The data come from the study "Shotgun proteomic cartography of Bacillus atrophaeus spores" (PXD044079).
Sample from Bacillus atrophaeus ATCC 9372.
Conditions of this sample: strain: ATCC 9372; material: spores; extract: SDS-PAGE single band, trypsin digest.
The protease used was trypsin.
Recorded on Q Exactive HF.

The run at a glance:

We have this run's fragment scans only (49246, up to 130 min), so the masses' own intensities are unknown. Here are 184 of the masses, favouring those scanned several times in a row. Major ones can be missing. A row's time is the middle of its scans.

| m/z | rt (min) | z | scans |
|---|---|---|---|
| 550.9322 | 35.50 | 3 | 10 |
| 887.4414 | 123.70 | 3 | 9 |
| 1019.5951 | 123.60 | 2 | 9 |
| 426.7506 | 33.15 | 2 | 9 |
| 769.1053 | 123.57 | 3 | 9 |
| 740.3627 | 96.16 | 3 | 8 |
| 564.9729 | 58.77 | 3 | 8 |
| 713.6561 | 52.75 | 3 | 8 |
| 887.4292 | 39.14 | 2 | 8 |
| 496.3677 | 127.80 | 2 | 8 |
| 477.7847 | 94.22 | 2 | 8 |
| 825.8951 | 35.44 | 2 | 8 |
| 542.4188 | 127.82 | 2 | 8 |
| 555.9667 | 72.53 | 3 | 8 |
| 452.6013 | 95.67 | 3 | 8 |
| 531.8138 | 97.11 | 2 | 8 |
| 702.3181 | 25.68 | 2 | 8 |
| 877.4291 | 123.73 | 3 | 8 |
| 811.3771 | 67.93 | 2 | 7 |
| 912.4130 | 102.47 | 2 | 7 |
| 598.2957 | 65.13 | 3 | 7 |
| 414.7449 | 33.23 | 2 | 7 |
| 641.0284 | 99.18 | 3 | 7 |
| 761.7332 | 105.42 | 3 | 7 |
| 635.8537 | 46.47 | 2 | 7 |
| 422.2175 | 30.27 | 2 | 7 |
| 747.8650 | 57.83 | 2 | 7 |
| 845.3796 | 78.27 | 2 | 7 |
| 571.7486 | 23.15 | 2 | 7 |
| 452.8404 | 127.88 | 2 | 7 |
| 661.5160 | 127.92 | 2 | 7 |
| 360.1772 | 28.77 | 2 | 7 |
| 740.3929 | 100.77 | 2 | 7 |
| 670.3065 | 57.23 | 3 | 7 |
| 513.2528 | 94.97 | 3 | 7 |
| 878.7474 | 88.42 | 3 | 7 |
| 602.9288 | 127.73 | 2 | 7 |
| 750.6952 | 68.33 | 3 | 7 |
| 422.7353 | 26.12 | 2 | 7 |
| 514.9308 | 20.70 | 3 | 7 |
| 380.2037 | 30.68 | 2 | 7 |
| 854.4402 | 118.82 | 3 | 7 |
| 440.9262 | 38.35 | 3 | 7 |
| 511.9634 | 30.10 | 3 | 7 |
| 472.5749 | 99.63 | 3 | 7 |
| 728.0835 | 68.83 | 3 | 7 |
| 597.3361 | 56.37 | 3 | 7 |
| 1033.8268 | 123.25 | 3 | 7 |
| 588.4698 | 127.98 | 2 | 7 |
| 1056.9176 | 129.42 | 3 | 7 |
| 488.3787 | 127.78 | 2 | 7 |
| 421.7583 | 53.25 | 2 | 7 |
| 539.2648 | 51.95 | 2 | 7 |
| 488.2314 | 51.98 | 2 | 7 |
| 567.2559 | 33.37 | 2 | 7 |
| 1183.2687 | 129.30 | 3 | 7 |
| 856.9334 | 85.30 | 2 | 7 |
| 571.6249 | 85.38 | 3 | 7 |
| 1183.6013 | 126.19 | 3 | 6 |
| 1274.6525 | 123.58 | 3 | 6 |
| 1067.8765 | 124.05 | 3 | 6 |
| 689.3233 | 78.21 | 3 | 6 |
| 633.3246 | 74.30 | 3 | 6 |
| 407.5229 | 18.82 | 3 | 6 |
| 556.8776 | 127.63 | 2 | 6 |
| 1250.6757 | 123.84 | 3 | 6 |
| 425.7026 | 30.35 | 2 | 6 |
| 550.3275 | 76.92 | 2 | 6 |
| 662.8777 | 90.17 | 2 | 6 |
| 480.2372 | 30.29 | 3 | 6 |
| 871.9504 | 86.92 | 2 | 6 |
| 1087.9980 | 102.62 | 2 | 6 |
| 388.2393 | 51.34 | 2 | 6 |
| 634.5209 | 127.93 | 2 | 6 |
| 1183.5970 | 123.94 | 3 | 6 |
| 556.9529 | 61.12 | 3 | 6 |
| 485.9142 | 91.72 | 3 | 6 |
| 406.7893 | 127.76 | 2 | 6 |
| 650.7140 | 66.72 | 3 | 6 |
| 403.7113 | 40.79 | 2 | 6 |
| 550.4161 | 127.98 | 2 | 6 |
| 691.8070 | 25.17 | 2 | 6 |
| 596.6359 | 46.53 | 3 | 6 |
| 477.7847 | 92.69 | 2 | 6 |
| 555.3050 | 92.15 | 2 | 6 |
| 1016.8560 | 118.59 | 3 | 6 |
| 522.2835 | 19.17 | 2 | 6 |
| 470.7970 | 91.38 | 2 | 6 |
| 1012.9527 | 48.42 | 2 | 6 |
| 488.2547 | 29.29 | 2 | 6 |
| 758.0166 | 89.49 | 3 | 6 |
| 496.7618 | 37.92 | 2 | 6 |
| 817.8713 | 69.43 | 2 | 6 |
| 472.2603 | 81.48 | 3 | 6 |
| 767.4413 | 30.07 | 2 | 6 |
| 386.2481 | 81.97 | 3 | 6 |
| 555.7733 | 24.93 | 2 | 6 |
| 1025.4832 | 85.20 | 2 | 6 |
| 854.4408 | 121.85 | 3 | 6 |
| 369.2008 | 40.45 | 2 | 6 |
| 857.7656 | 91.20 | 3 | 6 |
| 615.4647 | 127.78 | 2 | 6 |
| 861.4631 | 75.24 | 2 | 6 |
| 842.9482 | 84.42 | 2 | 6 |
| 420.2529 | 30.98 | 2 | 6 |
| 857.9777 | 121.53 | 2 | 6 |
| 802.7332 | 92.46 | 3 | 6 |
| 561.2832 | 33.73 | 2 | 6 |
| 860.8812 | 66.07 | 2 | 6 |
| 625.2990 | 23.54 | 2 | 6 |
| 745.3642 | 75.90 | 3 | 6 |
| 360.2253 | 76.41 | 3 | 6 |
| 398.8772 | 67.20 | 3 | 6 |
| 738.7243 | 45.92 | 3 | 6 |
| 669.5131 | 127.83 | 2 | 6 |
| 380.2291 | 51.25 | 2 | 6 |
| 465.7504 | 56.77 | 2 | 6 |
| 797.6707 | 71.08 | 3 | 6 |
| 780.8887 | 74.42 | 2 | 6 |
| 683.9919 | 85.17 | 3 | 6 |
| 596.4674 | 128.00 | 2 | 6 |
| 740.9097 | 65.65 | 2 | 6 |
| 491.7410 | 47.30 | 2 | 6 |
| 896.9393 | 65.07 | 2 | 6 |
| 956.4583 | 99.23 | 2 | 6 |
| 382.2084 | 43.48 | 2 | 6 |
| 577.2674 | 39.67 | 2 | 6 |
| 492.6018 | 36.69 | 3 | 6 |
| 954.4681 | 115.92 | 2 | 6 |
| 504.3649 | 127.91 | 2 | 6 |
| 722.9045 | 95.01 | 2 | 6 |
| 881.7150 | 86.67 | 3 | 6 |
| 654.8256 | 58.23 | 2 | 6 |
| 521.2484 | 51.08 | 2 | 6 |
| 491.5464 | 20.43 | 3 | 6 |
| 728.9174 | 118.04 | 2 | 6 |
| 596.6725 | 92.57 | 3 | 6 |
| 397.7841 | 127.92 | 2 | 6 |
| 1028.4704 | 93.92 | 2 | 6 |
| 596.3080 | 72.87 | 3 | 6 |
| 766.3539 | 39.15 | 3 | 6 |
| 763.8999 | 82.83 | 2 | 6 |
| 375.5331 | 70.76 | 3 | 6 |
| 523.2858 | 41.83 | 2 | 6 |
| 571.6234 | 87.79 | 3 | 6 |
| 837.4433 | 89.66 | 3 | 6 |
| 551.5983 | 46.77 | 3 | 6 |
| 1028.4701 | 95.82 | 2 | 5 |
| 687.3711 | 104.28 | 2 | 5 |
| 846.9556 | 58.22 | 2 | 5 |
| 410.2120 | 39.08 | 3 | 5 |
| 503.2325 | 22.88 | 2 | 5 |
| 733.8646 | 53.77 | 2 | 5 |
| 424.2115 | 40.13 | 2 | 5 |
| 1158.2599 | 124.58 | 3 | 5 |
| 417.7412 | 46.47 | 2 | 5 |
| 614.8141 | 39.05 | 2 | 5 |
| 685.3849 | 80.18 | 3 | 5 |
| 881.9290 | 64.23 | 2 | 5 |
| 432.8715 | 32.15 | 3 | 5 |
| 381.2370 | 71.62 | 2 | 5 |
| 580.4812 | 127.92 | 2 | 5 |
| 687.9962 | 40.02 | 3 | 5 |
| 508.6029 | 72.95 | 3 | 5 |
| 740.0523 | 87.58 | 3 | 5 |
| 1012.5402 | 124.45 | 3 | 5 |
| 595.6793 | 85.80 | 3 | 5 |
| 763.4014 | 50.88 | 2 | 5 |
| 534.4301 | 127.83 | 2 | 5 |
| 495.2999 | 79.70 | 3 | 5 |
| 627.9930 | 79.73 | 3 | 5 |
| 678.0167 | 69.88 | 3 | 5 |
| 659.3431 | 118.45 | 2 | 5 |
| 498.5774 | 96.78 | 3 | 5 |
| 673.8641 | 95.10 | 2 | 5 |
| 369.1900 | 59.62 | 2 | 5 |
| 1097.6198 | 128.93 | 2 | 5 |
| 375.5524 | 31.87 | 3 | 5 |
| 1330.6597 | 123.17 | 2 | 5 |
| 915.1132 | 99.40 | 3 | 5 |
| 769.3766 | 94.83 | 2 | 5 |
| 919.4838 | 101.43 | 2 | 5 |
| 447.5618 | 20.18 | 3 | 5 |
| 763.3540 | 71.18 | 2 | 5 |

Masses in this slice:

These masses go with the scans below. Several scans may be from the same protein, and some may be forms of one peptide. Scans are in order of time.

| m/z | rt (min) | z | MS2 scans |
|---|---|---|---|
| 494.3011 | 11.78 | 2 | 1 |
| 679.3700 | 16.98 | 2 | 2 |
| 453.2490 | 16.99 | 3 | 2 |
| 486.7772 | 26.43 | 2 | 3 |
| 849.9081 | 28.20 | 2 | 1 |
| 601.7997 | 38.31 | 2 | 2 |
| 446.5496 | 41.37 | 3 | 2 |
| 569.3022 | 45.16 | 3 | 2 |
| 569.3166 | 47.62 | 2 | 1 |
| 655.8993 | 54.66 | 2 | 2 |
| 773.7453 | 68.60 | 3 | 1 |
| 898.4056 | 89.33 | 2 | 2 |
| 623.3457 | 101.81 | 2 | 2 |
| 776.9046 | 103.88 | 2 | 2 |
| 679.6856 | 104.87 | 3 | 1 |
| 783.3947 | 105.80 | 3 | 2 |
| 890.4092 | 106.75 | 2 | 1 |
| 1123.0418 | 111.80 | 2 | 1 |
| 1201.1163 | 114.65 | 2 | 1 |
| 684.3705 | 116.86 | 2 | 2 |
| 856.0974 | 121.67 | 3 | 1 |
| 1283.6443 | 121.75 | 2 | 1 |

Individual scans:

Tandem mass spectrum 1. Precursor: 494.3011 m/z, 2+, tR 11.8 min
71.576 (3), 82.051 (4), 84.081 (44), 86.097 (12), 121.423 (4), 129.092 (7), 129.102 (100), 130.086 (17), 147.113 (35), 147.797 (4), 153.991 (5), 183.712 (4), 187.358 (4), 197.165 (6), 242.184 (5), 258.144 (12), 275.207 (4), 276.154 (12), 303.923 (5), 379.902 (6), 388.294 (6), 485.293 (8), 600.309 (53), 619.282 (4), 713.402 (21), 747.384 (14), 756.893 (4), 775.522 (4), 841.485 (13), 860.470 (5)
Top candidate: IRTNDLKK [near certain, 99%]
Protein: Pyruvate carboxylase (BATR1942_05205, A0ABM5LVT0)
Assignments:
71.576 3 ?
82.051 4 ?
84.081 44 imm K-NH3
86.097 12 imm L/I
121.423 4 ?
129.092 7 ?
129.102 100 y1-H2O
130.086 17 y1-NH3
147.113 35 y1
147.797 4 ?
153.991 5 ?
183.712 4 ?
187.358 4 ?
197.165 6 ?
242.184 5 ?
258.144 12 ?
275.207 4 y2
276.154 12 ?
303.923 5 ?
379.902 6 ?
388.294 6 y3
485.293 8 b4
600.309 53 b5
619.282 4 ?
713.402 21 b6
747.384 14 ?
756.893 4 ?
775.522 4 ?
841.485 13 b7
860.470 5 ?

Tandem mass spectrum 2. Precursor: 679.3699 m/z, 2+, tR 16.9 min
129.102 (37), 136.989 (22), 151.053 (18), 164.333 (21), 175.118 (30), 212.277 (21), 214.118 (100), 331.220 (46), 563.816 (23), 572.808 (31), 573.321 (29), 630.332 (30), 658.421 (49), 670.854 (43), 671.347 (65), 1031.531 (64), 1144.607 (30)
Top candidate: VNIDEEPKKGTK [very likely, 90%]
Protein: Pyruvate carboxylase (BATR1942_05205, A0ABM5LVT0)
Assignments:
129.102 37 y1-H2O
136.989 22 ?
151.053 18 ?
164.333 21 ?
175.118 30 ?
212.277 21 ?
214.118 100 b2
331.220 46 ?
563.816 23 ?
572.808 31 y10^2
573.321 29 ?
630.332 30 ?
658.421 49 y6
670.854 43 parent-NH3^2
671.347 65 ?
1031.531 64 y9
1144.607 30 y10

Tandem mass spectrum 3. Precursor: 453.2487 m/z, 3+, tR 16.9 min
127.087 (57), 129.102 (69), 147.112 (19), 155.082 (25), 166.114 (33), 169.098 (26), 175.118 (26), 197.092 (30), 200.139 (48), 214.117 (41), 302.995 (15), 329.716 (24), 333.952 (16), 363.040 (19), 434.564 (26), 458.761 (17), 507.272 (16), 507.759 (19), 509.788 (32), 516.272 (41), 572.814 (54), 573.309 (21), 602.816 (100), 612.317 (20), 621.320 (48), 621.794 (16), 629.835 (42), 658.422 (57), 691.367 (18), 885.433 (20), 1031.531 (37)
The same neutral mass as scan 2, in a different charge state and at about the same time. Shared peaks include that scan's b2, y6, y9 and y10^2.
Top candidate: VNIDEEPKKGTK [near certain, 99%]
Protein: Pyruvate carboxylase (BATR1942_05205, A0ABM5LVT0)
Assignments:
127.087 57 ?
129.102 69 y1-H2O
147.112 19 y1
155.082 25 ?
166.114 33 ?
169.098 26 ?
175.118 26 ?
197.092 30 b2-NH3
200.139 48 ?
214.117 41 b2
302.995 15 ?
329.716 24 y6^2
333.952 16 ?
363.040 19 ?
434.564 26 ?
458.761 17 y8^2
507.272 16 y9-H2O^2
507.759 19 y9-NH3^2
509.788 32 ?
516.272 41 y9^2
572.814 54 y10^2
573.309 21 ?
602.816 100 ?
612.317 20 ?
621.320 48 y11-NH3^2
621.794 16 ?
629.835 42 y11^2
658.422 57 y6
691.367 18 ?
885.433 20 ?
1031.531 37 y9

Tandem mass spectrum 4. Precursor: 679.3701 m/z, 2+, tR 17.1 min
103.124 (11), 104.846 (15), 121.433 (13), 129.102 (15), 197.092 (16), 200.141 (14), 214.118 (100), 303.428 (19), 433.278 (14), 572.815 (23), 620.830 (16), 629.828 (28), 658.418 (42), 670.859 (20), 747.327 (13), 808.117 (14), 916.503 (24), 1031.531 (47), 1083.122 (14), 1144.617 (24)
Same precursor as scan 2 and at about the same time. Shared peaks include scan 2's b2, y6, y9, y10 and y10^2.
Top candidate: VNIDEEPKKGTK [near certain, 99%]
Protein: Pyruvate carboxylase (BATR1942_05205, A0ABM5LVT0)
Assignments:
103.124 11 ?
104.846 15 ?
121.433 13 ?
129.102 15 y1-H2O
197.092 16 b2-NH3
200.141 14 ?
214.118 100 b2
303.428 19 ?
433.278 14 y4
572.815 23 y10^2
620.830 16 y11-H2O^2
629.828 28 y11^2
658.418 42 y6
670.859 20 parent-NH3^2
747.327 13 ?
808.117 14 ?
916.503 24 y8
1031.531 47 y9
1083.122 14 ?
1144.617 24 y10

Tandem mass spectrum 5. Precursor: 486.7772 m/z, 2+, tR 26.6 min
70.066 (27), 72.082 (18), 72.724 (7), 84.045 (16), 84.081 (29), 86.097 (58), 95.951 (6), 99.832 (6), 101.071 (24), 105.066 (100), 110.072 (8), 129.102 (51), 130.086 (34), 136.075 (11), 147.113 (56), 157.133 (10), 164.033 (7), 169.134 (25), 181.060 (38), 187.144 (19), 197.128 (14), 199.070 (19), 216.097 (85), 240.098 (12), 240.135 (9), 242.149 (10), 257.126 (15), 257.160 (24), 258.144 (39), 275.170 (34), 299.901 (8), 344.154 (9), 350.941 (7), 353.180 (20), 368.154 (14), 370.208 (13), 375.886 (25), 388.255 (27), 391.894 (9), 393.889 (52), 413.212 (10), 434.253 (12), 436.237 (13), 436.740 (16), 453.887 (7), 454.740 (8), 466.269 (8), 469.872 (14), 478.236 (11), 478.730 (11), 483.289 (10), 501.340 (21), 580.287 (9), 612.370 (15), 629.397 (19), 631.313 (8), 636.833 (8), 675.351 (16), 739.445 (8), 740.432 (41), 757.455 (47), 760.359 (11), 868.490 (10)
Top candidate: SQQQLIQK [near certain, 99%]
Protein: Pyruvate carboxylase (BATR1942_05205, A0ABM5LVT0)
Assignments:
70.066 27 ?
72.082 18 ?
72.724 7 ?
84.045 16 imm Q-NH3
84.081 29 imm K-NH3
86.097 58 imm L/I
95.951 6 ?
99.832 6 ?
101.071 24 imm Q
105.066 100 ?
110.072 8 ?
129.102 51 y1-H2O
130.086 34 y1-NH3
136.075 11 ?
147.113 56 y1
157.133 10 ?
164.033 7 ?
169.134 25 ?
181.060 38 ?
187.144 19 ?
197.128 14 ?
199.070 19 b2-NH3
216.097 85 b2
240.098 12 ?
240.135 9 ?
242.149 10 ?
257.126 15 ?
257.160 24 y2-H2O
258.144 39 y2-NH3
275.170 34 y2
299.901 8 ?
344.154 9 b3
350.941 7 ?
353.180 20 ?
368.154 14 ?
370.208 13 int. QQL
375.886 25 ?
388.255 27 y3
391.894 9 ?
393.889 52 ?
413.212 10 ?
434.253 12 ?
436.237 13 ?
436.740 16 ?
453.887 7 ?
454.740 8 ?
466.269 8 ?
469.872 14 ?
478.236 11 ?
478.730 11 ?
483.289 10 int. QQLI
501.340 21 y4
580.287 9 ?
612.370 15 y5-NH3
629.397 19 y5
631.313 8 ?
636.833 8 ?
675.351 16 ?
739.445 8 ?
740.432 41 y6-NH3
757.455 47 y6
760.359 11 ?
868.490 10 y7-NH3

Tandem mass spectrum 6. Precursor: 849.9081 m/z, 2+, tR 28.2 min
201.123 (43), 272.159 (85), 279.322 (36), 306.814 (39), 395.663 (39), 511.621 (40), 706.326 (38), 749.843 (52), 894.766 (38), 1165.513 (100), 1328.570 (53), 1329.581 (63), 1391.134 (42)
Top candidate: TVAVYSKEDSGSYHR [very likely, 90%]
Protein: Pyruvate carboxylase (BATR1942_05205, A0ABM5LVT0)
Assignments:
201.123 43 b2
272.159 85 b3
279.322 36 ?
306.814 39 ?
395.663 39 ?
511.621 40 ?
706.326 38 y6
749.843 52 y13^2
894.766 38 ?
1165.513 100 y10
1328.570 53 y11
1329.581 63 y11 isotope
1391.134 42 ?

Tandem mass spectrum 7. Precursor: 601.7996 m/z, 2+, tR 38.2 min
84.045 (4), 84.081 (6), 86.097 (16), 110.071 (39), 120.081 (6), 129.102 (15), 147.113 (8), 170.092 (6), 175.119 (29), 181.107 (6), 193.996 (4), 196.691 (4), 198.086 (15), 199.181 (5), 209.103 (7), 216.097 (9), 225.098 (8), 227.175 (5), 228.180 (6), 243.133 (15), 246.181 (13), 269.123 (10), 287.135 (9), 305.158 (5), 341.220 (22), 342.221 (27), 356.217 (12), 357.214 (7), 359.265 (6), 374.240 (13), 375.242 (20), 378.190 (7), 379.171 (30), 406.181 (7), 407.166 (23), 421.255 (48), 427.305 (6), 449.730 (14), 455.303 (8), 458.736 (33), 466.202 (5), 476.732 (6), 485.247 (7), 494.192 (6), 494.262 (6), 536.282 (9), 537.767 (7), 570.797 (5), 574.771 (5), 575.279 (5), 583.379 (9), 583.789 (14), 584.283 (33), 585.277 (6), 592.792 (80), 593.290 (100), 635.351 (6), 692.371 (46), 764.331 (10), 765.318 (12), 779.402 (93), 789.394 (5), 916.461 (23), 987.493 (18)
Top candidate: QSAHSGVDVFR [near certain, 99%]
Protein: Pyruvate carboxylase (BATR1942_05205, A0ABM5LVT0)
Assignments:
84.045 4 imm Q-NH3
84.081 6 ?
86.097 16 ?
110.071 39 imm H
120.081 6 imm F
129.102 15 ?
147.113 8 ?
170.092 6 ?
175.119 29 y1
181.107 6 int. AH-CO
193.996 4 ?
196.691 4 ?
198.086 15 b2-H2O
199.181 5 ?
209.103 7 int. AH
216.097 9 b2
225.098 8 int. HS
227.175 5 ?
228.180 6 ?
243.133 15 ?
246.181 13 ?
269.123 10 b3-H2O
287.135 9 b3
305.158 5 y2-NH3
341.220 22 ?
342.221 27 ?
356.217 12 ?
357.214 7 ?
359.265 6 ?
374.240 13 ?
375.242 20 ?
378.190 7 ?
379.171 30 ?
406.181 7 b4-H2O
407.166 23 b4-NH3
421.255 48 y3
427.305 6 ?
449.730 14 y8-H2O^2
455.303 8 ?
458.736 33 y8^2
466.202 5 ?
476.732 6 ?
485.247 7 y9-H2O^2
494.192 6 ?
494.262 6 ?
536.282 9 y4
537.767 7 y10^2
570.797 5 ?
574.771 5 ?
575.279 5 ?
583.379 9 ?
583.789 14 ?
584.283 33 ?
585.277 6 ?
592.792 80 parent-H2O^2
593.290 100 parent-NH3^2
635.351 6 y5
692.371 46 y6
764.331 10 b8-H2O
765.318 12 b8-NH3
779.402 93 y7
789.394 5 ?
916.461 23 y8
987.493 18 y9

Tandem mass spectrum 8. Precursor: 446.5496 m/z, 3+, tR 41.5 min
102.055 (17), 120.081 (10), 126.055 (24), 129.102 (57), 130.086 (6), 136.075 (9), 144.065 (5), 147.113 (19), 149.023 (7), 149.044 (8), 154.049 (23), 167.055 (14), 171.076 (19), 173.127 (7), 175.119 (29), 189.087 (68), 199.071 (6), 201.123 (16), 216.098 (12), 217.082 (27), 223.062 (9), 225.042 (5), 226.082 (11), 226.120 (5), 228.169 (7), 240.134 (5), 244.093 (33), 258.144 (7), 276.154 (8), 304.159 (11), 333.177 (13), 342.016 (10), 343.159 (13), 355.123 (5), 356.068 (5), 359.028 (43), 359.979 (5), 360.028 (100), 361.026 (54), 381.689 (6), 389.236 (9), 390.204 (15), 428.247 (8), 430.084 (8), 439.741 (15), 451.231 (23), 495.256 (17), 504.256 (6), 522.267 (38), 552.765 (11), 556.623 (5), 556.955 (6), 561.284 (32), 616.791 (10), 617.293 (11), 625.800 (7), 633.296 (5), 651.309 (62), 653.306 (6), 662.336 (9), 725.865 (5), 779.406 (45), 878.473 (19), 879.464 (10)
Top candidate: SENEVKEAFER [near certain, 99%]
Protein: Pyruvate carboxylase (BATR1942_05205, A0ABM5LVT0)
Assignments:
102.055 17 imm E
120.081 10 imm F
126.055 24 ?
129.102 57 ?
130.086 6 ?
136.075 9 ?
144.065 5 ?
147.113 19 ?
149.023 7 ?
149.044 8 ?
154.049 23 ?
167.055 14 ?
171.076 19 ?
173.127 7 ?
175.119 29 y1
189.087 68 a2
199.071 6 b2-H2O
201.123 16 ?
216.098 12 int. EN-CO
217.082 27 b2
223.062 9 ?
225.042 5 ?
226.082 11 int. EN-H2O
226.120 5 y3^2
228.169 7 int. VK
240.134 5 int. KE-H2O
244.093 33 int. EN
258.144 7 int. KE
276.154 8 ?
304.159 11 y2
333.177 13 ?
342.016 10 ?
343.159 13 int. NEV
355.123 5 ?
356.068 5 ?
359.028 43 ?
359.979 5 ?
360.028 100 ?
361.026 54 ?
381.689 6 y6-NH3^2
389.236 9 ?
390.204 15 y6^2
428.247 8 int. VKEA
430.084 8 ?
439.741 15 y7^2
451.231 23 y3
495.256 17 y8-H2O^2
504.256 6 y8^2
522.267 38 y4
552.765 11 y9-NH3^2
556.623 5 ?
556.955 6 ?
561.284 32 y9^2
616.791 10 ?
617.293 11 y10-NH3^2
625.800 7 y10^2
633.296 5 y5-H2O
651.309 62 y5
653.306 6 ?
662.336 9 ?
725.865 5 ?
779.406 45 y6
878.473 19 y7
879.464 10 ?

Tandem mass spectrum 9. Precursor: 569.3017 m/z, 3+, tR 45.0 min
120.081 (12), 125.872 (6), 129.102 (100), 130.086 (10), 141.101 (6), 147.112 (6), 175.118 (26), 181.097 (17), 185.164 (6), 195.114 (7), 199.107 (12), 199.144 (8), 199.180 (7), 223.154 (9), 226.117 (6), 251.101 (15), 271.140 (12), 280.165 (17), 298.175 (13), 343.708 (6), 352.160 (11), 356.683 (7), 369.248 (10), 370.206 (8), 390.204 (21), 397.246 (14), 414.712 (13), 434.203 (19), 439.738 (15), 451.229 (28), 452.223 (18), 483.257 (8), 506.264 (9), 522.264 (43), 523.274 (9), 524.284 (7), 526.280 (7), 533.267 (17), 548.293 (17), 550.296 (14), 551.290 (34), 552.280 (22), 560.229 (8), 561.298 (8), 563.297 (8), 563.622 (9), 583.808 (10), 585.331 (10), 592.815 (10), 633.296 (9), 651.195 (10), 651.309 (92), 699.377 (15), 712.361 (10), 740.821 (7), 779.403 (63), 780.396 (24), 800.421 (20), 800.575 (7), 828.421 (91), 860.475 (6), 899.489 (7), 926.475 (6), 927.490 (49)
Against scan 8, this peptide measures about 368.26 Da heavier. The peaks in common include scan 8's y1, y3, y3^2, y4, y5, y6, y6^2 and y7^2. Moved by the same mass: scan 8's b2 to 585.331 (b5 here).
Top candidate: IVRSENEVKEAFER [near certain, 99%]
Protein: Pyruvate carboxylase (BATR1942_05205, A0ABM5LVT0)
Assignments:
120.081 12 imm F
125.872 6 ?
129.102 100 ?
130.086 10 ?
141.101 6 ?
147.112 6 ?
175.118 26 y1
181.097 17 ?
185.164 6 a2
195.114 7 ?
199.107 12 ?
199.144 8 ?
199.180 7 ?
223.154 9 ?
226.117 6 y3^2
251.101 15 ?
271.140 12 ?
280.165 17 ?
298.175 13 ?
343.708 6 ?
352.160 11 ?
356.683 7 ?
369.248 10 ?
370.206 8 ?
390.204 21 y6^2
397.246 14 ?
414.712 13 b7^2
434.203 19 y3-NH3
439.738 15 y7^2
451.229 28 y3
452.223 18 ?
483.257 8 ?
506.264 9 ?
522.264 43 y4
523.274 9 ?
524.284 7 ?
526.280 7 ?
533.267 17 ?
548.293 17 ?
550.296 14 ?
551.290 34 ?
552.280 22 y9-H2O^2
560.229 8 ?
561.298 8 ?
563.297 8 parent-H2O^3
563.622 9 parent-NH3^3
583.808 10 b10-H2O^2
585.331 10 b5
592.815 10 b10^2
633.296 9 y5-H2O
651.195 10 ?
651.309 92 y5
699.377 15 b6
712.361 10 ?
740.821 7 ?
779.403 63 y6
780.396 24 ?
800.421 20 a7
800.575 7 ?
828.421 91 b7
860.475 6 ?
899.489 7 a8
926.475 6 ?
927.490 49 b8

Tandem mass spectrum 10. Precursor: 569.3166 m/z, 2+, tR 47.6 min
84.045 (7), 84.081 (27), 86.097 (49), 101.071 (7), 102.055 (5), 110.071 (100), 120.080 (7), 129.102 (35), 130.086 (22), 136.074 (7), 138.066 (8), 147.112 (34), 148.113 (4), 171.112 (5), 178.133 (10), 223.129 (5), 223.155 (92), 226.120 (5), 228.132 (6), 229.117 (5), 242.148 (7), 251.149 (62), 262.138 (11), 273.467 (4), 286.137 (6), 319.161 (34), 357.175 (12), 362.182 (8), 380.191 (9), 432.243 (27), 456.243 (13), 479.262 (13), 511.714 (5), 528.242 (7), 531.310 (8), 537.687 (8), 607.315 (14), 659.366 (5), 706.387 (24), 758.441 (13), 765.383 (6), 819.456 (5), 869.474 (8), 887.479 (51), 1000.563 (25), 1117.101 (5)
Top candidate: HIEVQVIGDK [near certain, 99%]
Protein: Pyruvate carboxylase (BATR1942_05205, A0ABM5LVT0)
Assignments:
84.045 7 imm E-H2O
84.081 27 imm K-NH3
86.097 49 imm L/I
101.071 7 imm Q
102.055 5 imm E
110.071 100 imm H
120.080 7 ?
129.102 35 y1-H2O
130.086 22 y1-NH3
136.074 7 ?
138.066 8 ?
147.112 34 y1
148.113 4 ?
171.112 5 int. IG
178.133 10 ?
223.129 5 ?
223.155 92 a2
226.120 5 ?
228.132 6 int. VQ
229.117 5 int. EV
242.148 7 ?
251.149 62 b2
262.138 11 y2
273.467 4 ?
286.137 6 int. IGD
319.161 34 y3
357.175 12 int. EVQ
362.182 8 b3-H2O
380.191 9 b3
432.243 27 y4
456.243 13 int. EVQV
479.262 13 b4
511.714 5 ?
528.242 7 ?
531.310 8 y5
537.687 8 ?
607.315 14 b5
659.366 5 y6
706.387 24 b6
758.441 13 y7
765.383 6 ?
819.456 5 b7
869.474 8 y8-H2O
887.479 51 y8
1000.563 25 y9
1117.101 5 ?

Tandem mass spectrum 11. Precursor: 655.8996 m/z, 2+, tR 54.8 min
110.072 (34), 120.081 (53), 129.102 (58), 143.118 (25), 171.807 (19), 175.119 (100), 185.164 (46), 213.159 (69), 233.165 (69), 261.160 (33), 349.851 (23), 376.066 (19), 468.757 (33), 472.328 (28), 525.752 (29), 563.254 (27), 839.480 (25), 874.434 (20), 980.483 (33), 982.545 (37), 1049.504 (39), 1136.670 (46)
Top candidate: VLVANRGEIAIR [very likely, 90%]
Protein: Pyruvate carboxylase (BATR1942_05205, A0ABM5LVT0)
Assignments:
110.072 34 ?
120.081 53 ?
129.102 58 ?
143.118 25 ?
171.807 19 ?
175.119 100 y1
185.164 46 a2
213.159 69 b2
233.165 69 ?
261.160 33 ?
349.851 23 ?
376.066 19 ?
468.757 33 ?
472.328 28 y4
525.752 29 ?
563.254 27 ?
839.480 25 b8
874.434 20 ?
980.483 33 ?
982.545 37 y9-NH3
1049.504 39 ?
1136.670 46 b11

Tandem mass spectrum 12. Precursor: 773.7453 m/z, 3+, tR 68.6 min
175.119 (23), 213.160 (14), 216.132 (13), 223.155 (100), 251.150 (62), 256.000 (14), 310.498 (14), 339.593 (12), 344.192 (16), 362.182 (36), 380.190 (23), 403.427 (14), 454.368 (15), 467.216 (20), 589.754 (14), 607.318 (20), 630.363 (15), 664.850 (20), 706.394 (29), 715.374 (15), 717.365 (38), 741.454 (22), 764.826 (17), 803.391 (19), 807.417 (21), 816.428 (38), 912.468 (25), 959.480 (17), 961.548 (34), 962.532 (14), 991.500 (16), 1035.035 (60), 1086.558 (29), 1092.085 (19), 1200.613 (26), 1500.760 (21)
Relative to scan 10, the neutral mass is about 1181.60 Da heavier. Recurring here: that scan's b2, b3, b5 and b6. Shifted by that mass: that scan's y3 to 1500.760 (y13 here).
Top candidate: HIEVQVIGDKNGNVVHLYER [near certain, 99%]
Protein: Pyruvate carboxylase (BATR1942_05205, A0ABM5LVT0)
Assignments:
175.119 23 y1
213.160 14 int. VI
216.132 13 ?
223.155 100 a2
251.150 62 b2
256.000 14 ?
310.498 14 ?
339.593 12 ?
344.192 16 ?
362.182 36 b3-H2O
380.190 23 b3
403.427 14 ?
454.368 15 ?
467.216 20 y3
589.754 14 ?
607.318 20 b5
630.363 15 ?
664.850 20 y11^2
706.394 29 b6
715.374 15 ?
717.365 38 y5
741.454 22 ?
764.826 17 ?
803.391 19 ?
807.417 21 y14^2
816.428 38 y6
912.468 25 y16-NH3^2
959.480 17 ?
961.548 34 ?
962.532 14 ?
991.500 16 b9
1035.035 60 y18^2
1086.558 29 y9
1092.085 19 ?
1200.613 26 y10
1500.760 21 y13

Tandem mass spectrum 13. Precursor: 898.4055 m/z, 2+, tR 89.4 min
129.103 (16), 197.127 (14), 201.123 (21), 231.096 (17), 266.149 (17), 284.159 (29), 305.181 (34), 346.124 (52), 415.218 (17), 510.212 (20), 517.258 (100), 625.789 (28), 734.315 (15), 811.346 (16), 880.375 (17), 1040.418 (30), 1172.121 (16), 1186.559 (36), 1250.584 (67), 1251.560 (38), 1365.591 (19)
Top candidate: VTTEDPLNDFM[Oxidation]PDTGK [very likely, 90%]
Protein: Pyruvate carboxylase (BATR1942_05205, A0ABM5LVT0)
Assignments:
129.103 16 y1-H2O
197.127 14 ?
201.123 21 b2
231.096 17 int. TE
266.149 17 ?
284.159 29 b3-H2O
305.181 34 y3
346.124 52 int. TED
415.218 17 ?
510.212 20 ?
517.258 100 y5
625.789 28 y11^2
734.315 15 int. PLNDFM[Oxidation]
811.346 16 ?
880.375 17 ?
1040.418 30 y9
1172.121 16 ?
1186.559 36 ?
1250.584 67 y11
1251.560 38 ?
1365.591 19 y12

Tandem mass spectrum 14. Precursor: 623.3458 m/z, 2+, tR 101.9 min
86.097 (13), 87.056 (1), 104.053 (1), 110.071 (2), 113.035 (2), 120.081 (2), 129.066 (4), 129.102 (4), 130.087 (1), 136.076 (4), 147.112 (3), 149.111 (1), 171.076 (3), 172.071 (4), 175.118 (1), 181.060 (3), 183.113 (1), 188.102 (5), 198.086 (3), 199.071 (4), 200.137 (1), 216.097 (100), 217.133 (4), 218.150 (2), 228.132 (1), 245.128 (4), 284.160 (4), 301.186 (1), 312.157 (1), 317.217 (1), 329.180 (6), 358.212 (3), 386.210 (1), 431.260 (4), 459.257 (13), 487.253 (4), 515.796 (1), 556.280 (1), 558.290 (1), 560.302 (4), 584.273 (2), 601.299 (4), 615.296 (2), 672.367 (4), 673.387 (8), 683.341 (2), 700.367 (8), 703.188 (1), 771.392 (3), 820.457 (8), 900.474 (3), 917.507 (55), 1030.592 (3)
Top candidate: TNIPFLENVAK [near certain, 99%]
Protein: Pyruvate carboxylase (BATR1942_05205, A0ABM5LVT0)
Assignments:
86.097 13 imm L/I
87.056 1 imm N
104.053 1 ?
110.071 2 ?
113.035 2 ?
120.081 2 imm F
129.066 4 ?
129.102 4 y1-H2O
130.087 1 y1-NH3
136.076 4 ?
147.112 3 y1
149.111 1 ?
171.076 3 ?
172.071 4 ?
175.118 1 ?
181.060 3 ?
183.113 1 ?
188.102 5 a2
198.086 3 b2-H2O
199.071 4 b2-NH3
200.137 1 y2-H2O
216.097 100 b2
217.133 4 int. PF-CO
218.150 2 y2
228.132 1 int. NI
245.128 4 int. PF
284.160 4 ?
301.186 1 a3
312.157 1 b3-NH3
317.217 1 y3
329.180 6 b3
358.212 3 int. IPF
386.210 1 ?
431.260 4 y4
459.257 13 y8^2
487.253 4 int. PFLE
515.796 1 y9^2
556.280 1 b5-NH3
558.290 1 ?
560.302 4 y5
584.273 2 ?
601.299 4 int. PFLEN
615.296 2 ?
672.367 4 ?
673.387 8 y6
683.341 2 ?
700.367 8 int. PFLENV
703.188 1 ?
771.392 3 ?
820.457 8 y7
900.474 3 y8-NH3
917.507 55 y8
1030.592 3 y9

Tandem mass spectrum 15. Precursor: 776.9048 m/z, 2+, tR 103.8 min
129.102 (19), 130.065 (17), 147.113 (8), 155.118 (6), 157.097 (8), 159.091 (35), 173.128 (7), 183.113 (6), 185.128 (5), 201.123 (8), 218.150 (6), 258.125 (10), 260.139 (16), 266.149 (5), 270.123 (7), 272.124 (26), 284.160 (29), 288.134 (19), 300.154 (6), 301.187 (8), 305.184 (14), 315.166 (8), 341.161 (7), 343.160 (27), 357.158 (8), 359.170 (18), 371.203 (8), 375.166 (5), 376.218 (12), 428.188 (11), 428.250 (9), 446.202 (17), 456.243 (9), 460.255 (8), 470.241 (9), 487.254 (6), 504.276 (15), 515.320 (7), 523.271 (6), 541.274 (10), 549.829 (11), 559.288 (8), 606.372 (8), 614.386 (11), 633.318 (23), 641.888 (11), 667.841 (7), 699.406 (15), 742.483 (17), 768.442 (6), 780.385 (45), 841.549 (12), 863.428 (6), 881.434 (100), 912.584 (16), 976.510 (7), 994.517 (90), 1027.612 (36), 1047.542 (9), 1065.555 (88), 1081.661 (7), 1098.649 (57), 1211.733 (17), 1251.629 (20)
Top candidate: LSTWALTFEQASAK [near certain, 99%]
Protein: Pyruvate carboxylase (BATR1942_05205, A0ABM5LVT0)
Assignments:
129.102 19 y1-H2O
130.065 17 ?
147.113 8 y1
155.118 6 ?
157.097 8 ?
159.091 35 imm W
173.128 7 a2
183.113 6 b2-H2O
185.128 5 int. AL
201.123 8 b2
218.150 6 y2
258.125 10 int. WA
260.139 16 int. TW-CO
266.149 5 ?
270.123 7 int. TW-H2O
272.124 26 ?
284.160 29 b3-H2O
288.134 19 int. TW
300.154 6 ?
301.187 8 ?
305.184 14 y3
315.166 8 ?
341.161 7 int. TWA-H2O
343.160 27 ?
357.158 8 ?
359.170 18 int. TWA
371.203 8 ?
375.166 5 int. STW
376.218 12 y4
428.188 11 ?
428.250 9 ?
446.202 17 int. STWA
456.243 9 ?
460.255 8 ?
470.241 9 b4-H2O
487.254 6 y5-NH3
504.276 15 y5
515.320 7 ?
523.271 6 ?
541.274 10 b5-H2O
549.829 11 ?
559.288 8 b5
606.372 8 ?
614.386 11 ?
633.318 23 y6
641.888 11 ?
667.841 7 y12-H2O^2
699.406 15 ?
742.483 17 ?
768.442 6 ?
780.385 45 y7
841.549 12 ?
863.428 6 y8-H2O
881.434 100 y8
912.584 16 ?
976.510 7 y9-H2O
994.517 90 y9
1027.612 36 ?
1047.542 9 y10-H2O
1065.555 88 y10
1081.661 7 ?
1098.649 57 ?
1211.733 17 ?
1251.629 20 y11
Probably mixed in: GVDALADAVKVTLGPK, 2+, precursor 777.45. Ions: b2 157.097, b3 272.124, y3 301.187, b4 343.160, b5 456.243, y5 515.320, y6 614.386, y7 742.483, y8 841.549, y9 912.584, y10 1027.612, y11 1098.649, y12 1211.733

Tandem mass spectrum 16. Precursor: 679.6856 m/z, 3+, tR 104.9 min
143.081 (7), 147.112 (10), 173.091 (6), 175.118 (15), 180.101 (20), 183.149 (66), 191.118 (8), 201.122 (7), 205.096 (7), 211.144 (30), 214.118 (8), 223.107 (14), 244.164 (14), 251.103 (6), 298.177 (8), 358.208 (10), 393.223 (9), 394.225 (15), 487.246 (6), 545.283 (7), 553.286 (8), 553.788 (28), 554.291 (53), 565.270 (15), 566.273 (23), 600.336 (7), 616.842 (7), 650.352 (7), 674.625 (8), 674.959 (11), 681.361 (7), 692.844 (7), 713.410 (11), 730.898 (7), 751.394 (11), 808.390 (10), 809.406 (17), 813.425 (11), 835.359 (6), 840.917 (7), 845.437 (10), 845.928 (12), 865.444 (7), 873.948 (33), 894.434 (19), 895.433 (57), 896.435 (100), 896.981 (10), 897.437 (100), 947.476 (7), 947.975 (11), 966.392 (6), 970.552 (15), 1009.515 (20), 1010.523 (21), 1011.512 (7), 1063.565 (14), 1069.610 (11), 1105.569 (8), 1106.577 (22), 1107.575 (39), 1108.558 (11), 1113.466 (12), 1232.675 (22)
Top candidate: AAFGNDEVYVEKLIENPK via the M+1 peak [near certain, 99%]
Protein: Pyruvate carboxylase (BATR1942_05205, A0ABM5LVT0)
Assignments:
143.081 7 b2
147.112 10 y1
173.091 6 ?
175.118 15 ?
180.101 20 ?
183.149 66 ?
191.118 8 ?
201.122 7 ?
205.096 7 ?
211.144 30 ?
214.118 8 ?
223.107 14 ?
244.164 14 y2
251.103 6 ?
298.177 8 ?
358.208 10 y3
393.223 9 ?
394.225 15 ?
487.246 6 y4
545.283 7 ?
553.286 8 ?
553.788 28 ?
554.291 53 ?
565.270 15 ?
566.273 23 ?
600.336 7 y5
616.842 7 y10^2
650.352 7 ?
674.625 8 ?
674.959 11 ?
681.361 7 ?
692.844 7 ?
713.410 11 y6
730.898 7 y12^2
751.394 11 ?
808.390 10 ?
809.406 17 ?
813.425 11 ?
835.359 6 ?
840.917 7 ?
845.437 10 y14^2
845.928 12 ?
865.444 7 y15-NH3^2
873.948 33 y15^2
894.434 19 ?
895.433 57 ?
896.435 100 ?
896.981 10 ?
897.437 100 ?
947.476 7 y16^2
947.975 11 y16^2 isotope
966.392 6 ?
970.552 15 y8
1009.515 20 ?
1010.523 21 ?
1011.512 7 ?
1063.565 14 ?
1069.610 11 y9
1105.569 8 ?
1106.577 22 ?
1107.575 39 ?
1108.558 11 ?
1113.466 12 ?
1232.675 22 y10

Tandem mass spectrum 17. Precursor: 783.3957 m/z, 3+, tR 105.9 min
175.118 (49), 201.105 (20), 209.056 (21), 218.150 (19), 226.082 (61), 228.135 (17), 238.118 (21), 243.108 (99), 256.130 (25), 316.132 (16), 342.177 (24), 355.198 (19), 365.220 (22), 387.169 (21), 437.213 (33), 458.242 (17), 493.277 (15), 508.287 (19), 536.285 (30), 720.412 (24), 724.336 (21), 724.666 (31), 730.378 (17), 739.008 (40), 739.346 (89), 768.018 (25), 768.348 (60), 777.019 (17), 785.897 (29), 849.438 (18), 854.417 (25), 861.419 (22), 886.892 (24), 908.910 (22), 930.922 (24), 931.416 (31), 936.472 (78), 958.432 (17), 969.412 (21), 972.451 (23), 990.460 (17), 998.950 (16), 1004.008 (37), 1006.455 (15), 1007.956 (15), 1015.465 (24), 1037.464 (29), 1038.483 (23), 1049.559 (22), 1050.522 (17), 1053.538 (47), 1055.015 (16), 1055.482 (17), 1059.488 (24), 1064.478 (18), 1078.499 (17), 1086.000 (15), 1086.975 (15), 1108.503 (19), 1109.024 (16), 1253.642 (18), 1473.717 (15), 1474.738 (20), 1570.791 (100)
Top candidate: NQVDAIHPGYGFLSENIQFAK [near certain, 99%]
Protein: Pyruvate carboxylase (BATR1942_05205, A0ABM5LVT0)
Assignments:
175.118 49 ?
201.105 20 ?
209.056 21 ?
218.150 19 y2
226.082 61 b2-NH3
228.135 17 ?
238.118 21 ?
243.108 99 b2
256.130 25 ?
316.132 16 ?
342.177 24 b3
355.198 19 ?
365.220 22 y3
387.169 21 ?
437.213 33 int. DAIH
458.242 17 ?
493.277 15 y4
508.287 19 ?
536.285 30 ?
720.412 24 y6
724.336 21 ?
724.666 31 ?
730.378 17 ?
739.008 40 ?
739.346 89 ?
768.018 25 ?
768.348 60 ?
777.019 17 ?
785.897 29 y14^2
849.438 18 y7
854.417 25 y15^2
861.419 22 ?
886.892 24 ?
908.910 22 ?
930.922 24 ?
931.416 31 ?
936.472 78 y8
958.432 17 ?
969.412 21 ?
972.451 23 ?
990.460 17 ?
998.950 16 ?
1004.008 37 y18^2
1006.455 15 ?
1007.956 15 ?
1015.465 24 ?
1037.464 29 ?
1038.483 23 ?
1049.559 22 y9
1050.522 17 ?
1053.538 47 y19^2
1055.015 16 ?
1055.482 17 ?
1059.488 24 ?
1064.478 18 ?
1078.499 17 b10-NH3
1086.000 15 ?
1086.975 15 ?
1108.503 19 ?
1109.024 16 ?
1253.642 18 y11
1473.717 15 y13
1474.738 20 ?
1570.791 100 y14

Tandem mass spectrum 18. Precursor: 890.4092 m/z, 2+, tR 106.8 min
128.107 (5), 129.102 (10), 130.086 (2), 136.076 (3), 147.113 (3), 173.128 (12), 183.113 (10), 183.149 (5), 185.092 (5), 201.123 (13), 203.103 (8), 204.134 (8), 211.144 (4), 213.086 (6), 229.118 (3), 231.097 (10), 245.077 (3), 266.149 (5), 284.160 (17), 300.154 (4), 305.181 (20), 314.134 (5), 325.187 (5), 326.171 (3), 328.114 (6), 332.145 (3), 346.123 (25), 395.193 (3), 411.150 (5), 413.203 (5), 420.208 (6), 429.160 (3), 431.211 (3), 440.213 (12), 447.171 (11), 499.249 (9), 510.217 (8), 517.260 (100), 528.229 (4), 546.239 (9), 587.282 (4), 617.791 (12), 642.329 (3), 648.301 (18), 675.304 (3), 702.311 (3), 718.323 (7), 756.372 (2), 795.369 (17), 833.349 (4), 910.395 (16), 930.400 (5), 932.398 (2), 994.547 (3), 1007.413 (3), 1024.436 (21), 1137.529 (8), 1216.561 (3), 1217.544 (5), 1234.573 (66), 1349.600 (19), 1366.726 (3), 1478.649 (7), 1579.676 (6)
Relative to scan 13, this peptide measures about 15.99 Da lighter. Recurring here: scan 13's b2, y3 and y5. Moved by the same mass, divided by the ion's charge: scan 13's y9 to 1024.436, y11 to 1234.573, y11^2 to 617.791, y12 to 1349.600.
Top candidate: VTTEDPLNDFMPDTGK [near certain, 99%]
Protein: Pyruvate carboxylase (BATR1942_05205, A0ABM5LVT0)
Assignments:
128.107 5 ?
129.102 10 y1-H2O
130.086 2 y1-NH3
136.076 3 ?
147.113 3 y1
173.128 12 a2
183.113 10 b2-H2O
183.149 5 int. PL-CO
185.092 5 int. DP-CO
201.123 13 b2
203.103 8 int. TT
204.134 8 y2
211.144 4 int. PL
213.086 6 int. DP
229.118 3 ?
231.097 10 int. TE
245.077 3 int. ED
266.149 5 ?
284.160 17 b3-H2O
300.154 4 ?
305.181 20 y3
314.134 5 int. PDT
325.187 5 int. PLN
326.171 3 int. DPL
328.114 6 int. TED-H2O
332.145 3 int. TTE
346.123 25 int. TED
395.193 3 ?
411.150 5 ?
413.203 5 b4-H2O
420.208 6 y4
429.160 3 ?
431.211 3 b4
440.213 12 int. DPLN
447.171 11 int. TTED
499.249 9 y5-H2O
510.217 8 ?
517.260 100 y5
528.229 4 b5-H2O
546.239 9 b5
587.282 4 int. PLNDF
617.791 12 y11^2
642.329 3 ?
648.301 18 y6
675.304 3 y12^2
702.311 3 ?
718.323 7 int. PLNDFM
756.372 2 b7
795.369 17 y7
833.349 4 ?
910.395 16 y8
930.400 5 ?
932.398 2 ?
994.547 3 ?
1007.413 3 y9-NH3
1024.436 21 y9
1137.529 8 y10
1216.561 3 y11-H2O
1217.544 5 y11-NH3
1234.573 66 y11
1349.600 19 y12
1366.726 3 ?
1478.649 7 y13
1579.676 6 y14

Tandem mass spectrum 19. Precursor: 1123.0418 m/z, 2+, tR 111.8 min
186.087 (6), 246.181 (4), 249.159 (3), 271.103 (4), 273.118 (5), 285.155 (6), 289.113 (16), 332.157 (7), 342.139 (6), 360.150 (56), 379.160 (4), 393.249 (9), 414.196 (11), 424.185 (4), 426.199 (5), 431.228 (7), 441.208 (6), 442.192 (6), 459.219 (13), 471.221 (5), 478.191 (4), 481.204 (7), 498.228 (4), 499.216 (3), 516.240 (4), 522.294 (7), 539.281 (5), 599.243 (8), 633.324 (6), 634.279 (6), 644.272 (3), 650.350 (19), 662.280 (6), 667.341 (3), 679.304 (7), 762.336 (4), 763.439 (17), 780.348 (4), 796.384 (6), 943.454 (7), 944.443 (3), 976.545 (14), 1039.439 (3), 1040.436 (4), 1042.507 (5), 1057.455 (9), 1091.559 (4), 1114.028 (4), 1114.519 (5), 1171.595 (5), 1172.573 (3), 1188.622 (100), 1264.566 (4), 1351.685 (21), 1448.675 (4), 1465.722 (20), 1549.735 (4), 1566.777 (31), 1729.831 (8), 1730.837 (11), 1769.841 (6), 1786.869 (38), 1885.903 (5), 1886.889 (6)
Top candidate: SSNAVGYTNYPDNVIQEFVK [near certain, 99%]
Protein: Pyruvate carboxylase (BATR1942_05205, A0ABM5LVT0)
Assignments:
186.087 6 int. NA
246.181 4 y2
249.159 3 ?
271.103 4 b3-H2O
273.118 5 int. SNA
285.155 6 int. NAV
289.113 16 b3
332.157 7 a4
342.139 6 b4-H2O
360.150 56 b4
379.160 4 int. YTN
393.249 9 y3
414.196 11 ?
424.185 4 ?
426.199 5 int. PDNV
431.228 7 ?
441.208 6 b5-H2O
442.192 6 b5-NH3
459.219 13 b5
471.221 5 ?
478.191 4 ?
481.204 7 ?
498.228 4 b6-H2O
499.216 3 b6-NH3
516.240 4 b6
522.294 7 y4
539.281 5 int. PDNVI
599.243 8 ?
633.324 6 y5-NH3
634.279 6 ?
644.272 3 ?
650.350 19 y5
662.280 6 b7-NH3
667.341 3 y11-H2O^2
679.304 7 b7
762.336 4 b8-H2O
763.439 17 y6
780.348 4 b8
796.384 6 ?
943.454 7 ?
944.443 3 ?
976.545 14 y8
1039.439 3 b10-H2O
1040.436 4 b10-NH3
1042.507 5 ?
1057.455 9 b10
1091.559 4 y9
1114.028 4 parent-H2O^2
1114.519 5 parent-NH3^2
1171.595 5 y10-NH3
1172.573 3 ?
1188.622 100 y10
1264.566 4 ?
1351.685 21 y11
1448.675 4 ?
1465.722 20 y12
1549.735 4 y13-NH3
1566.777 31 y13
1729.831 8 y14
1730.837 11 y14 isotope
1769.841 6 y15-NH3
1786.869 38 y15
1885.903 5 ?
1886.889 6 ?

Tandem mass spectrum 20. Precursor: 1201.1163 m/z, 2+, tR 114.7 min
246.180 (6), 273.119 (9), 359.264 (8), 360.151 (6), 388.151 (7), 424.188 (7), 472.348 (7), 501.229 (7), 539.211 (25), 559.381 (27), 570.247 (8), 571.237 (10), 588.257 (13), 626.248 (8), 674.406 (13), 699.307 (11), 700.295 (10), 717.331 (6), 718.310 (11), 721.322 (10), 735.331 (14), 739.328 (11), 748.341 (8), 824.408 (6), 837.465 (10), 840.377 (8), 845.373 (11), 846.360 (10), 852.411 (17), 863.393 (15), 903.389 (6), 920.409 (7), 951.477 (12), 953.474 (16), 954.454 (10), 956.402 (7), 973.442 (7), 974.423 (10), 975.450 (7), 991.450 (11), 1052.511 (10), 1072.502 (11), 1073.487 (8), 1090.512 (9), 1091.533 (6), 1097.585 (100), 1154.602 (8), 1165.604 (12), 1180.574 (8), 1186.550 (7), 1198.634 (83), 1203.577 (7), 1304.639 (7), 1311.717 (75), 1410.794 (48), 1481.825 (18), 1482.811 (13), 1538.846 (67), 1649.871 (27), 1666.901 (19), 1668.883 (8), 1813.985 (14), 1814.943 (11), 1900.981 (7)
Top candidate: LDTGNSFQGAVITPYYDSLLVK [near certain, 99%]
Protein: Pyruvate carboxylase (BATR1942_05205, A0ABM5LVT0)
Assignments:
246.180 6 y2
273.119 9 int. TGN
359.264 8 y3
360.151 6 int. TGNS
388.151 7 ?
424.188 7 int. PYY
472.348 7 y4
501.229 7 b5
539.211 25 int. PYYD
559.381 27 y5
570.247 8 b6-H2O
571.237 10 b6-NH3
588.257 13 b6
626.248 8 int. PYYDS
674.406 13 y6
699.307 11 ?
700.295 10 ?
717.331 6 ?
718.310 11 b7-NH3
721.322 10 ?
735.331 14 b7
739.328 11 int. PYYDSL
748.341 8 ?
824.408 6 ?
837.465 10 y7
840.377 8 ?
845.373 11 b8-H2O
846.360 10 b8-NH3
852.411 17 ?
863.393 15 b8
903.389 6 b9-NH3
920.409 7 b9
951.477 12 ?
953.474 16 ?
954.454 10 ?
956.402 7 ?
973.442 7 b10-H2O
974.423 10 b10-NH3
975.450 7 ?
991.450 11 b10
1052.511 10 ?
1072.502 11 b11-H2O
1073.487 8 b11-NH3
1090.512 9 b11
1091.533 6 ?
1097.585 100 y9
1154.602 8 ?
1165.604 12 ?
1180.574 8 ?
1186.550 7 ?
1198.634 83 y10
1203.577 7 ?
1304.639 7 b13
1311.717 75 y11
1410.794 48 y12
1481.825 18 y13
1482.811 13 ?
1538.846 67 y14
1649.871 27 y15-NH3
1666.901 19 y15
1668.883 8 ?
1813.985 14 y16
1814.943 11 ?
1900.981 7 y17

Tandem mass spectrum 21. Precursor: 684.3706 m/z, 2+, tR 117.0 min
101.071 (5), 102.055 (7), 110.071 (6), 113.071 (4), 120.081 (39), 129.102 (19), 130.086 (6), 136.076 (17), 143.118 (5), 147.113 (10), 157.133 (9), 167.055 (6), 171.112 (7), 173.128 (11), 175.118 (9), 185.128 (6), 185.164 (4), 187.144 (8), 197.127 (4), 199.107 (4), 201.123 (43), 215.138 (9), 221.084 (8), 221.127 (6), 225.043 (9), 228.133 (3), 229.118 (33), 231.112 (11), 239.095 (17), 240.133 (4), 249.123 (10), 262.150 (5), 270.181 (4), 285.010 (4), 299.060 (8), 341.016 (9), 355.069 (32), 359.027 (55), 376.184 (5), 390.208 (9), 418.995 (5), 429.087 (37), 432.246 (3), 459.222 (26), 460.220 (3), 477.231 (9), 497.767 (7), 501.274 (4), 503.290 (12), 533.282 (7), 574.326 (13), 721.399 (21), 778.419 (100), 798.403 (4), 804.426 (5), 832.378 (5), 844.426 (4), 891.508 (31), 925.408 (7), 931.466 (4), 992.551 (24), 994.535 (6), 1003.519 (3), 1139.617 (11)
Top candidate: DIFTIGFAIQSR [near certain, 99%]
Protein: Pyruvate carboxylase (BATR1942_05205, A0ABM5LVT0)
Assignments:
101.071 5 imm Q
102.055 7 ?
110.071 6 ?
113.071 4 ?
120.081 39 imm F
129.102 19 ?
130.086 6 ?
136.076 17 ?
143.118 5 int. IG-CO
147.113 10 ?
157.133 9 int. AI-CO
167.055 6 ?
171.112 7 int. IG
173.128 11 ?
175.118 9 y1
185.128 6 int. AI
185.164 4 ?
187.144 8 int. TI-CO
197.127 4 int. TI-H2O
199.107 4 ?
201.123 43 a2
215.138 9 int. TI
221.084 8 ?
221.127 6 int. FT-CO
225.043 9 ?
228.133 3 ?
229.118 33 b2
231.112 11 int. FT-H2O
239.095 17 ?
240.133 4 ?
249.123 10 int. FT
262.150 5 y2
270.181 4 ?
285.010 4 ?
299.060 8 ?
341.016 9 ?
355.069 32 ?
359.027 55 ?
376.184 5 b3
390.208 9 y3
418.995 5 ?
429.087 37 ?
432.246 3 ?
459.222 26 b4-H2O
460.220 3 ?
477.231 9 b4
497.767 7 ?
501.274 4 ?
503.290 12 y4
533.282 7 ?
574.326 13 y5
721.399 21 y6
778.419 100 y7
798.403 4 ?
804.426 5 ?
832.378 5 ?
844.426 4 ?
891.508 31 y8
925.408 7 ?
931.466 4 ?
992.551 24 y9
994.535 6 ?
1003.519 3 ?
1139.617 11 y10

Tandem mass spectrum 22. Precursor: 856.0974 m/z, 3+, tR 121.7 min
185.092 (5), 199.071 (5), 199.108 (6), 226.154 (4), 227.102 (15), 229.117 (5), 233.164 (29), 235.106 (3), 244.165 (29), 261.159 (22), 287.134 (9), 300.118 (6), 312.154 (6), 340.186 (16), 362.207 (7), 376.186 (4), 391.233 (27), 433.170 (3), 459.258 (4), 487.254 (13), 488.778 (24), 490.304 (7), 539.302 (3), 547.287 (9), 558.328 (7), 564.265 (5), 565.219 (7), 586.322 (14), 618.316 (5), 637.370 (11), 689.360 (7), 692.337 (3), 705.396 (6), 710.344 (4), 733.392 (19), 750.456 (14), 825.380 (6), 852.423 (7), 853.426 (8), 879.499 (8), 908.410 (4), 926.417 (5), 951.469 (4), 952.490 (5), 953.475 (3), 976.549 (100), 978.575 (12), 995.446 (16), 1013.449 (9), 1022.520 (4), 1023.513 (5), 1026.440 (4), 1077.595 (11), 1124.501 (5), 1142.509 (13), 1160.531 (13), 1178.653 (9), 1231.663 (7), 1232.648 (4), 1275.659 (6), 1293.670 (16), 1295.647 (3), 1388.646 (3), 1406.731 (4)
Top candidate: FLTGQYDTSFIDTTPELFVFPK [near certain, 99%]
Protein: Pyruvate carboxylase (BATR1942_05205, A0ABM5LVT0)
Assignments:
185.092 5 ?
199.071 5 ?
199.108 6 int. TP
226.154 4 y2-H2O
227.102 15 int. PE
229.117 5 int. ID
233.164 29 a2
235.106 3 int. SF
244.165 29 y2
261.159 22 b2
287.134 9 int. TGQ
300.118 6 ?
312.154 6 ?
340.186 16 int. PEL
362.207 7 b3
376.186 4 int. FID
391.233 27 y3
433.170 3 ?
459.258 4 ?
487.254 13 int. PELF
488.778 24 y8^2
490.304 7 y4
539.302 3 y9^2
547.287 9 b5
558.328 7 ?
564.265 5 ?
565.219 7 ?
586.322 14 int. PELFV
618.316 5 ?
637.370 11 y5
689.360 7 ?
692.337 3 b6-H2O
705.396 6 ?
710.344 4 b6
733.392 19 int. PELFVF
750.456 14 y6
825.380 6 b7
852.423 7 ?
853.426 8 ?
879.499 8 y7
908.410 4 b8-H2O
926.417 5 b8
951.469 4 ?
952.490 5 ?
953.475 3 ?
976.549 100 y8
978.575 12 ?
995.446 16 b9-H2O
1013.449 9 b9
1022.520 4 ?
1023.513 5 ?
1026.440 4 ?
1077.595 11 y9
1124.501 5 ?
1142.509 13 b10-H2O
1160.531 13 b10
1178.653 9 y10
1231.663 7 ?
1232.648 4 ?
1275.659 6 y11-H2O
1293.670 16 y11
1295.647 3 ?
1388.646 3 b12
1406.731 4 ?

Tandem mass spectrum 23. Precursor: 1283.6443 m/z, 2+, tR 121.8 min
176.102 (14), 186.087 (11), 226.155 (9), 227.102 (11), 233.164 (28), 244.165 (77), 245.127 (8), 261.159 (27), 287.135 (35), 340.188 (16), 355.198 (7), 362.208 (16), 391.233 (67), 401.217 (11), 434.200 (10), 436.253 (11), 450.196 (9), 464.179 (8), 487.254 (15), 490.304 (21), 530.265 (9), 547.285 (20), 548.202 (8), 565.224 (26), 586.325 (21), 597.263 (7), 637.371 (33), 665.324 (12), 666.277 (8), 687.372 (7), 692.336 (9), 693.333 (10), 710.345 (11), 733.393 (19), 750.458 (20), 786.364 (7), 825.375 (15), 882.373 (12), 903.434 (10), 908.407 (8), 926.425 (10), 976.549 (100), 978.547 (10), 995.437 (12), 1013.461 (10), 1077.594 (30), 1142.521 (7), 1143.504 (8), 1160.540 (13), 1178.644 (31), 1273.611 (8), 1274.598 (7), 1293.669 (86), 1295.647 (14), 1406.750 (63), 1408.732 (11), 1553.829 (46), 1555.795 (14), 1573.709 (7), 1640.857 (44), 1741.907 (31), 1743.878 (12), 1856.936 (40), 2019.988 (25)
The same neutral mass as scan 22, in a different charge state and at about the same time. Shared peaks include scan 22's y3, y4, y5, y6, y8, y9, y10 and y11.
Top candidate: FLTGQYDTSFIDTTPELFVFPK [near certain, 99%]
Protein: Pyruvate carboxylase (BATR1942_05205, A0ABM5LVT0)
Assignments:
176.102 14 ?
186.087 11 int. GQ
226.155 9 y2-H2O
227.102 11 int. PE
233.164 28 a2
244.165 77 y2
245.127 8 int. FP
261.159 27 b2
287.135 35 int. TGQ
340.188 16 int. PEL
355.198 7 ?
362.208 16 b3
391.233 67 y3
401.217 11 b4-H2O
434.200 10 ?
436.253 11 ?
450.196 9 int. TGQY
464.179 8 int. GQYD
487.254 15 int. PELF
490.304 21 y4
530.265 9 b5-NH3
547.285 20 b5
548.202 8 ?
565.224 26 ?
586.325 21 int. PELFV
597.263 7 ?
637.371 33 y5
665.324 12 ?
666.277 8 ?
687.372 7 ?
692.336 9 b6-H2O
693.333 10 b6-NH3
710.345 11 b6
733.393 19 int. PELFVF
750.458 20 y6
786.364 7 ?
825.375 15 b7
882.373 12 ?
903.434 10 ?
908.407 8 b8-H2O
926.425 10 b8
976.549 100 y8
978.547 10 ?
995.437 12 b9-H2O
1013.461 10 b9
1077.594 30 y9
1142.521 7 b10-H2O
1143.504 8 b10-NH3
1160.540 13 b10
1178.644 31 y10
1273.611 8 b11
1274.598 7 ?
1293.669 86 y11
1295.647 14 ?
1406.750 63 y12
1408.732 11 ?
1553.829 46 y13
1555.795 14 ?
1573.709 7 b14-NH3
1640.857 44 y14
1741.907 31 y15
1743.878 12 ?
1856.936 40 y16
2019.988 25 y17

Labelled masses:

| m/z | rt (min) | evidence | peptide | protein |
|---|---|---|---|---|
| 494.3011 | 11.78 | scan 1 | IRTNDLKK | Pyruvate carboxylase (A0ABM5LVT0) |
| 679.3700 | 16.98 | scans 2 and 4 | VNIDEEPKKGTK | Pyruvate carboxylase (A0ABM5LVT0) |
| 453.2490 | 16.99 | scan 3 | VNIDEEPKKGTK | Pyruvate carboxylase (A0ABM5LVT0) |
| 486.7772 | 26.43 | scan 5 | SQQQLIQK | Pyruvate carboxylase (A0ABM5LVT0) |
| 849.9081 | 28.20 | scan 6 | TVAVYSKEDSGSYHR | Pyruvate carboxylase (A0ABM5LVT0) |
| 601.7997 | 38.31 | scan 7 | QSAHSGVDVFR | Pyruvate carboxylase (A0ABM5LVT0) |
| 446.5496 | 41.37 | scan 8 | SENEVKEAFER | Pyruvate carboxylase (A0ABM5LVT0) |
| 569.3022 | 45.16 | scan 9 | IVRSENEVKEAFER | Pyruvate carboxylase (A0ABM5LVT0) |
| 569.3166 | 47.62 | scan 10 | HIEVQVIGDK | Pyruvate carboxylase (A0ABM5LVT0) |
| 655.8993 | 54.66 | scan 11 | VLVANRGEIAIR | Pyruvate carboxylase (A0ABM5LVT0) |
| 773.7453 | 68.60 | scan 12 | HIEVQVIGDKNGNVVHLYER | Pyruvate carboxylase (A0ABM5LVT0) |
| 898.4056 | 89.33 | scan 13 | VTTEDPLNDFM[Oxidation]PDTGK | Pyruvate carboxylase (A0ABM5LVT0) |
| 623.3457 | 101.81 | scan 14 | TNIPFLENVAK | Pyruvate carboxylase (A0ABM5LVT0) |
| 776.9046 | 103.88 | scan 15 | LSTWALTFEQASAK | Pyruvate carboxylase (A0ABM5LVT0) |
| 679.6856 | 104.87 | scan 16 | AAFGNDEVYVEKLIENPK via the M+1 peak | Pyruvate carboxylase (A0ABM5LVT0) |
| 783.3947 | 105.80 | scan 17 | NQVDAIHPGYGFLSENIQFAK | Pyruvate carboxylase (A0ABM5LVT0) |
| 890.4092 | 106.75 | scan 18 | VTTEDPLNDFMPDTGK | Pyruvate carboxylase (A0ABM5LVT0) |
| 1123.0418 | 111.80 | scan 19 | SSNAVGYTNYPDNVIQEFVK | Pyruvate carboxylase (A0ABM5LVT0) |
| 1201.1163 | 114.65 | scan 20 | LDTGNSFQGAVITPYYDSLLVK | Pyruvate carboxylase (A0ABM5LVT0) |
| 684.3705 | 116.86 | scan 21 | DIFTIGFAIQSR | Pyruvate carboxylase (A0ABM5LVT0) |
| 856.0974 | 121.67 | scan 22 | FLTGQYDTSFIDTTPELFVFPK | Pyruvate carboxylase (A0ABM5LVT0) |
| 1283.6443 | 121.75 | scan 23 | FLTGQYDTSFIDTTPELFVFPK | Pyruvate carboxylase (A0ABM5LVT0) |

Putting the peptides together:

- Scans 1, 2, 3, 4, 5, 6, 7, 8, 9, 10, 11, 12, 13, 14, 15, 16, 17, 18, 19, 20, 21, 22 and 23: 19 peptides of Pyruvate carboxylase (BATR1942_05205, A0ABM5LVT0). These scans cover residues 2-21, 33-47, 79-99, 176-189, 196-233, 338-365, 379-414, 429-439, 443-464, 503-514, 554-561 and 617-647 of its 1149 residues.